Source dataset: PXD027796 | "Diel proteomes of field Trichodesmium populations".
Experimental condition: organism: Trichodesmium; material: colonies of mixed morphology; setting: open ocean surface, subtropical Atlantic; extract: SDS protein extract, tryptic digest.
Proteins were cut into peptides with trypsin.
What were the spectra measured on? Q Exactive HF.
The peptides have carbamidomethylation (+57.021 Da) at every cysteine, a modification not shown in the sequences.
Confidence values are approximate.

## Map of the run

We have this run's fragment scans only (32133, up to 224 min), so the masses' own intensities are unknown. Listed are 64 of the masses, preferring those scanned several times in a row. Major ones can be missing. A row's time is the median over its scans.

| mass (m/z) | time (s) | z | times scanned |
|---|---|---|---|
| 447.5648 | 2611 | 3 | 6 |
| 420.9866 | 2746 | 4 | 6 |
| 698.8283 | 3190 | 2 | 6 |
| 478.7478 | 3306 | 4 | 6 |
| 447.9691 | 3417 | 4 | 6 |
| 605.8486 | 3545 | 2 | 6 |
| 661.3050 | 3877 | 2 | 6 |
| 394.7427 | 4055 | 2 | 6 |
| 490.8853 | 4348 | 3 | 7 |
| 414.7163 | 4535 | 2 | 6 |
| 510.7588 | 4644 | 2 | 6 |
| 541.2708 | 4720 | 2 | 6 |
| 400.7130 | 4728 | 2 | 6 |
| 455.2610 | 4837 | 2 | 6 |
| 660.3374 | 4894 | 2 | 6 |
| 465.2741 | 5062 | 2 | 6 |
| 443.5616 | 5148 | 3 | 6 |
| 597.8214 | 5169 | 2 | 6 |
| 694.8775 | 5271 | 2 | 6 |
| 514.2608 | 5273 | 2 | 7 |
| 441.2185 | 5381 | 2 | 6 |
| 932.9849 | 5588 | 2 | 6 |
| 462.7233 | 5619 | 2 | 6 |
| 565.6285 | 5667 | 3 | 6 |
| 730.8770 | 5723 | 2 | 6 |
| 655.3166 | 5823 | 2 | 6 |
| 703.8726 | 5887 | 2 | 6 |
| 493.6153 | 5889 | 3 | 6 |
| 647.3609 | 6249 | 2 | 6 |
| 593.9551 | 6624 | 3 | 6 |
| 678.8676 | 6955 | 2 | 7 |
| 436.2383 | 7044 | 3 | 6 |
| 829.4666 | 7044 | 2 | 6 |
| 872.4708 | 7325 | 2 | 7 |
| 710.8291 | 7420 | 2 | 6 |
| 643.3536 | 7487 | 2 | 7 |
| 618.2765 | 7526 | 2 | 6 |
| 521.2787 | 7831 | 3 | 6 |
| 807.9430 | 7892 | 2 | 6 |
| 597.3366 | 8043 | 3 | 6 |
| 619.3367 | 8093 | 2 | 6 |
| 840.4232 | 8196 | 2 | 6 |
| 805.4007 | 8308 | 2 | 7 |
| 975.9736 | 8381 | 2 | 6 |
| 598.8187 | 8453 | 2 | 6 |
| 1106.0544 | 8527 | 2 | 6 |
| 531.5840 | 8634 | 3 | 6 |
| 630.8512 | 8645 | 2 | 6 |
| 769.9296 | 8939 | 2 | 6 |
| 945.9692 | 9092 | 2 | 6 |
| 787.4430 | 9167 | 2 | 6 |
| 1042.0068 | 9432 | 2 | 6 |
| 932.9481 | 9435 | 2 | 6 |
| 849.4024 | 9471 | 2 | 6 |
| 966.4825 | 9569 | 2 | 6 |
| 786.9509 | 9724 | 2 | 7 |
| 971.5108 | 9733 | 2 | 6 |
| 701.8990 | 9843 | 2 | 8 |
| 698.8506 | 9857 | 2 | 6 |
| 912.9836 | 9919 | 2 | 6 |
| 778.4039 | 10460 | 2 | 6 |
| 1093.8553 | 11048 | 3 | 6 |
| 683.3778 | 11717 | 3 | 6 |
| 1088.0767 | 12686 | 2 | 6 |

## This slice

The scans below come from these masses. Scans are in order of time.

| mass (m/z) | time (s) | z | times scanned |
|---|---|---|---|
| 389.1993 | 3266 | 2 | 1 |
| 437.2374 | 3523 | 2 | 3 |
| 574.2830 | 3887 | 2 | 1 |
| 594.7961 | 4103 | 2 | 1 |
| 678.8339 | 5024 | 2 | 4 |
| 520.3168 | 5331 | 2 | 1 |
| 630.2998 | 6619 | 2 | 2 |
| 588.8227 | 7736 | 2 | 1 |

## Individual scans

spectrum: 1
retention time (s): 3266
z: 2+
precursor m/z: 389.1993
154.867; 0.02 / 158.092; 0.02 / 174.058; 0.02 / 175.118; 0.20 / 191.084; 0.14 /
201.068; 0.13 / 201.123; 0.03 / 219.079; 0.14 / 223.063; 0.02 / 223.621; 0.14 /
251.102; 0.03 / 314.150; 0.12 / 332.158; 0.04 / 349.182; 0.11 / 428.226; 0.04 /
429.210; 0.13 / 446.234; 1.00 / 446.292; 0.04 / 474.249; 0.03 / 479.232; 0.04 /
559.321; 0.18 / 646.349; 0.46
Proposed peptide: MSLPSSR (prob. 99%)
Fragment ions:
- y(1)-NH3, 158.092
- y(1), 175.118
- a(2), 191.084
- b(2)-H2O, 201.068
- internal SL, 201.123
- b(2), 219.079
- y(4)++, 223.621
- b(3)-H2O, 314.150
- b(3), 332.158
- y(3), 349.182
- y(4)-H2O, 428.226
- y(4), 446.234
- y(5), 559.321
- y(6), 646.349

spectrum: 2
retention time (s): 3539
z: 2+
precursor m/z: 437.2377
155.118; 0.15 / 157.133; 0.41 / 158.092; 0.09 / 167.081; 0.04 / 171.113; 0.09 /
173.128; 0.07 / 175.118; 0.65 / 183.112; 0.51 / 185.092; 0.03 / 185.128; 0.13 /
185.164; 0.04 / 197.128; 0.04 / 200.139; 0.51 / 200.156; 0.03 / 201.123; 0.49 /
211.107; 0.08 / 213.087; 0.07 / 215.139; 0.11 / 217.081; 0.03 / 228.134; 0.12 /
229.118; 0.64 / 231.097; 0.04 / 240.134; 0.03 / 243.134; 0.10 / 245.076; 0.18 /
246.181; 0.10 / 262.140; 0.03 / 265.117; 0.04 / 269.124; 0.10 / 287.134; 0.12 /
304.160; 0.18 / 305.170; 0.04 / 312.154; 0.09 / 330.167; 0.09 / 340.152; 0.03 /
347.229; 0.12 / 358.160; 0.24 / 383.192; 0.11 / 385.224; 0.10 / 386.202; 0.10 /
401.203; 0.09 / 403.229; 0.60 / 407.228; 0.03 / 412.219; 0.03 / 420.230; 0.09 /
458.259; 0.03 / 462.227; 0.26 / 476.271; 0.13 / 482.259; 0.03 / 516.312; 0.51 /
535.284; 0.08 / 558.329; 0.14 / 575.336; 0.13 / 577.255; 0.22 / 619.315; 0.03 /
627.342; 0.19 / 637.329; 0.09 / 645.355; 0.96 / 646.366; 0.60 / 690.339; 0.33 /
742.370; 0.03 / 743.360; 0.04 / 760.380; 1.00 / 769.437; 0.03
Proposed peptide: IDELVER (prob. 98%)
Fragment ions:
- y(1)-NH3, 158.092
- y(1), 175.118
- a(2), 201.123
- b(2)-H2O, 211.107
- internal EL-CO, 215.139
- internal DE-CO, 217.081
- b(2), 229.118
- internal EL, 243.134
- internal DE, 245.076
- y(2)-NH3, 287.134
- y(2), 304.160
- a(3), 330.167
- b(3)-H2O, 340.152
- b(3), 358.160
- y(3)-NH3, 386.202
- y(3), 403.229
- y(4), 516.312
- y(5)-H2O, 627.342
- y(5), 645.355
- y(6)-H2O, 742.370
- y(6)-NH3, 743.360
- y(6), 760.380

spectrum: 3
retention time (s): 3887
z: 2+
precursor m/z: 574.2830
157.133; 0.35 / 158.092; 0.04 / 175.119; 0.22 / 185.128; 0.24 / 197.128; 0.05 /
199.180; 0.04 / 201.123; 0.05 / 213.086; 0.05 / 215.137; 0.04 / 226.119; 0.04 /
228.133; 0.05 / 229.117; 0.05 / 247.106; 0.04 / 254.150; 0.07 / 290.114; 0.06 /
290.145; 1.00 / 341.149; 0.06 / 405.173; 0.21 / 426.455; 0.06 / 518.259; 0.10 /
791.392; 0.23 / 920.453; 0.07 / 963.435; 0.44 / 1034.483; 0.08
Proposed peptide: LAGDSSVLDDR (prob. 99%)
Fragment ions:
- a(2), 157.133
- y(1)-NH3, 158.092
- y(1), 175.119
- b(2), 185.128
- internal LD-CO, 201.123
- internal LD, 229.117
- y(2), 290.145
- y(3), 405.173
- y(4), 518.259
- y(7), 791.392
- y(9), 963.435
- y(10), 1034.483

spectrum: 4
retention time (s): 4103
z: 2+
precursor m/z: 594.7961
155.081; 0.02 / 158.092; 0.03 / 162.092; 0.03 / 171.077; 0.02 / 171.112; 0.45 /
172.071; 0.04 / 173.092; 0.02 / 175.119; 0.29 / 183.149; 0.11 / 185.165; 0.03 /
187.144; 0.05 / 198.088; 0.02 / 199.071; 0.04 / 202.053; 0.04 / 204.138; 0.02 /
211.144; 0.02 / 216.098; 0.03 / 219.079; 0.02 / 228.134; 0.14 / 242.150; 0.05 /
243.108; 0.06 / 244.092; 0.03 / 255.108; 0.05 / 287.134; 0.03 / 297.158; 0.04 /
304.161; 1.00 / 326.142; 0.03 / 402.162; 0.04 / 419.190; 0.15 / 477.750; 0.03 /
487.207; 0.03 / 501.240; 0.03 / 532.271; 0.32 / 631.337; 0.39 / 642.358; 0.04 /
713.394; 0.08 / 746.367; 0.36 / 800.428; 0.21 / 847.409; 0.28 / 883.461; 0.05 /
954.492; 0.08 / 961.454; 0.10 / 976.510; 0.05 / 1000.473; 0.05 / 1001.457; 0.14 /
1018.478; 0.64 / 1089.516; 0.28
Proposed peptide: VAGNTDVLDER (prob. 99%)
Fragment ions:
- y(1)-NH3, 158.092
- b(2), 171.112
- internal GN, 172.071
- y(1), 175.119
- internal NT-H2O, 198.088
- internal NT, 216.098
- b(3), 228.134
- internal AGN, 243.108
- y(2)-NH3, 287.134
- y(2), 304.161
- y(3)-NH3, 402.162
- y(3), 419.190
- y(4), 532.271
- y(5), 631.337
- y(6), 746.367
- y(7), 847.409
- y(8), 961.454
- y(9)-H2O, 1000.473
- y(9)-NH3, 1001.457
- y(9), 1018.478
- y(10), 1089.516

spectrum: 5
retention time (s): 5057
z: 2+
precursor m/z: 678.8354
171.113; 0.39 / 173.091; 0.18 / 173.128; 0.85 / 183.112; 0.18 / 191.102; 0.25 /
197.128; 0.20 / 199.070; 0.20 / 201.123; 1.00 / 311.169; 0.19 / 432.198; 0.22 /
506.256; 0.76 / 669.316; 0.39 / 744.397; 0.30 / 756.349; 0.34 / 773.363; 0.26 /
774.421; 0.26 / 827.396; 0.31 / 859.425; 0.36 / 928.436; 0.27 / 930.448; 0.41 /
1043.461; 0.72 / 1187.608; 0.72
Proposed peptide: LSIDTASYGTNSK (prob. 99%)
Fragment ions:
- internal TA, 173.091
- a(2), 173.128
- b(2)-H2O, 183.112
- b(2), 201.123
- y(5), 506.256
- y(6), 669.316
- y(7), 756.349
- y(8), 827.396
- y(9), 928.436
- y(10), 1043.461

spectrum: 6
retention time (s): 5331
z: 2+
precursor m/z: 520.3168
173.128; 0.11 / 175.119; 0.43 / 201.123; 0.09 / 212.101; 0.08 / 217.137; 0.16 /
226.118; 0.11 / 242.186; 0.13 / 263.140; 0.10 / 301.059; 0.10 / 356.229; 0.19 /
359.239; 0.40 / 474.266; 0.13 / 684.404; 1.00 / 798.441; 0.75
Proposed peptide: IKNPIDLAR (prob. 99%)
Fragment ions:
- y(1), 175.119
- internal NP, 212.101
- b(2), 242.186
- b(3), 356.229
- y(3), 359.239
- y(4), 474.266
- y(6), 684.404
- y(7), 798.441

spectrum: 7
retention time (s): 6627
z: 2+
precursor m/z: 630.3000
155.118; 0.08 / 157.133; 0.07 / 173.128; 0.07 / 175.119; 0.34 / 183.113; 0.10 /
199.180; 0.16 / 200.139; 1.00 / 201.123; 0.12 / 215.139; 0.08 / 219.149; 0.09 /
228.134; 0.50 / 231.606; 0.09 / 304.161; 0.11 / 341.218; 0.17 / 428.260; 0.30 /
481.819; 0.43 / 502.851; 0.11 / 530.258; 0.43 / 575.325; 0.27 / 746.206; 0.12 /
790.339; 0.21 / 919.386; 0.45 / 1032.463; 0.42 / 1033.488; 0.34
Proposed peptide: NLLEMEPEER (prob. 99%)
Fragment ions:
- y(1), 175.119
- a(2), 200.139
- b(2), 228.134
- y(2), 304.161
- b(3), 341.218
- y(4), 530.258
- y(6), 790.339
- y(7), 919.386
- y(8), 1032.463

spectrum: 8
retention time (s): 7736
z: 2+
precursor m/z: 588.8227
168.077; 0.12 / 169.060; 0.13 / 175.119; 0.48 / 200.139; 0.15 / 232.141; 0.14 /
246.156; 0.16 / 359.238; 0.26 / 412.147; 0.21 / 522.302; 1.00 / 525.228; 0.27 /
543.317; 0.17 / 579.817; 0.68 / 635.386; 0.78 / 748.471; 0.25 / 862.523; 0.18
Proposed peptide: QGENLLYLAR (prob. 99%)
Fragment ions:
- b(2)-H2O, 168.077
- b(2)-NH3, 169.060
- y(1), 175.119
- y(2), 246.156
- y(3), 359.238
- b(4)-NH3, 412.147
- y(4), 522.302
- b(5)-NH3, 525.228
- precursor-H2O++, 579.817
- y(5), 635.386
- y(6), 748.471

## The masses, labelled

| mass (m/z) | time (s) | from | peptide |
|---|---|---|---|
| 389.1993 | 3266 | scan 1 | MSLPSSR |
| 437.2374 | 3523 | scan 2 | IDELVER |
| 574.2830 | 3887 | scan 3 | LAGDSSVLDDR |
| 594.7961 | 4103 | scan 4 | VAGNTDVLDER |
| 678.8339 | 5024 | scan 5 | LSIDTASYGTNSK |
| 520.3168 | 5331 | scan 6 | IKNPIDLAR |
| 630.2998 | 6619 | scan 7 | NLLEMEPEER |
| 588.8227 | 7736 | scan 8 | QGENLLYLAR |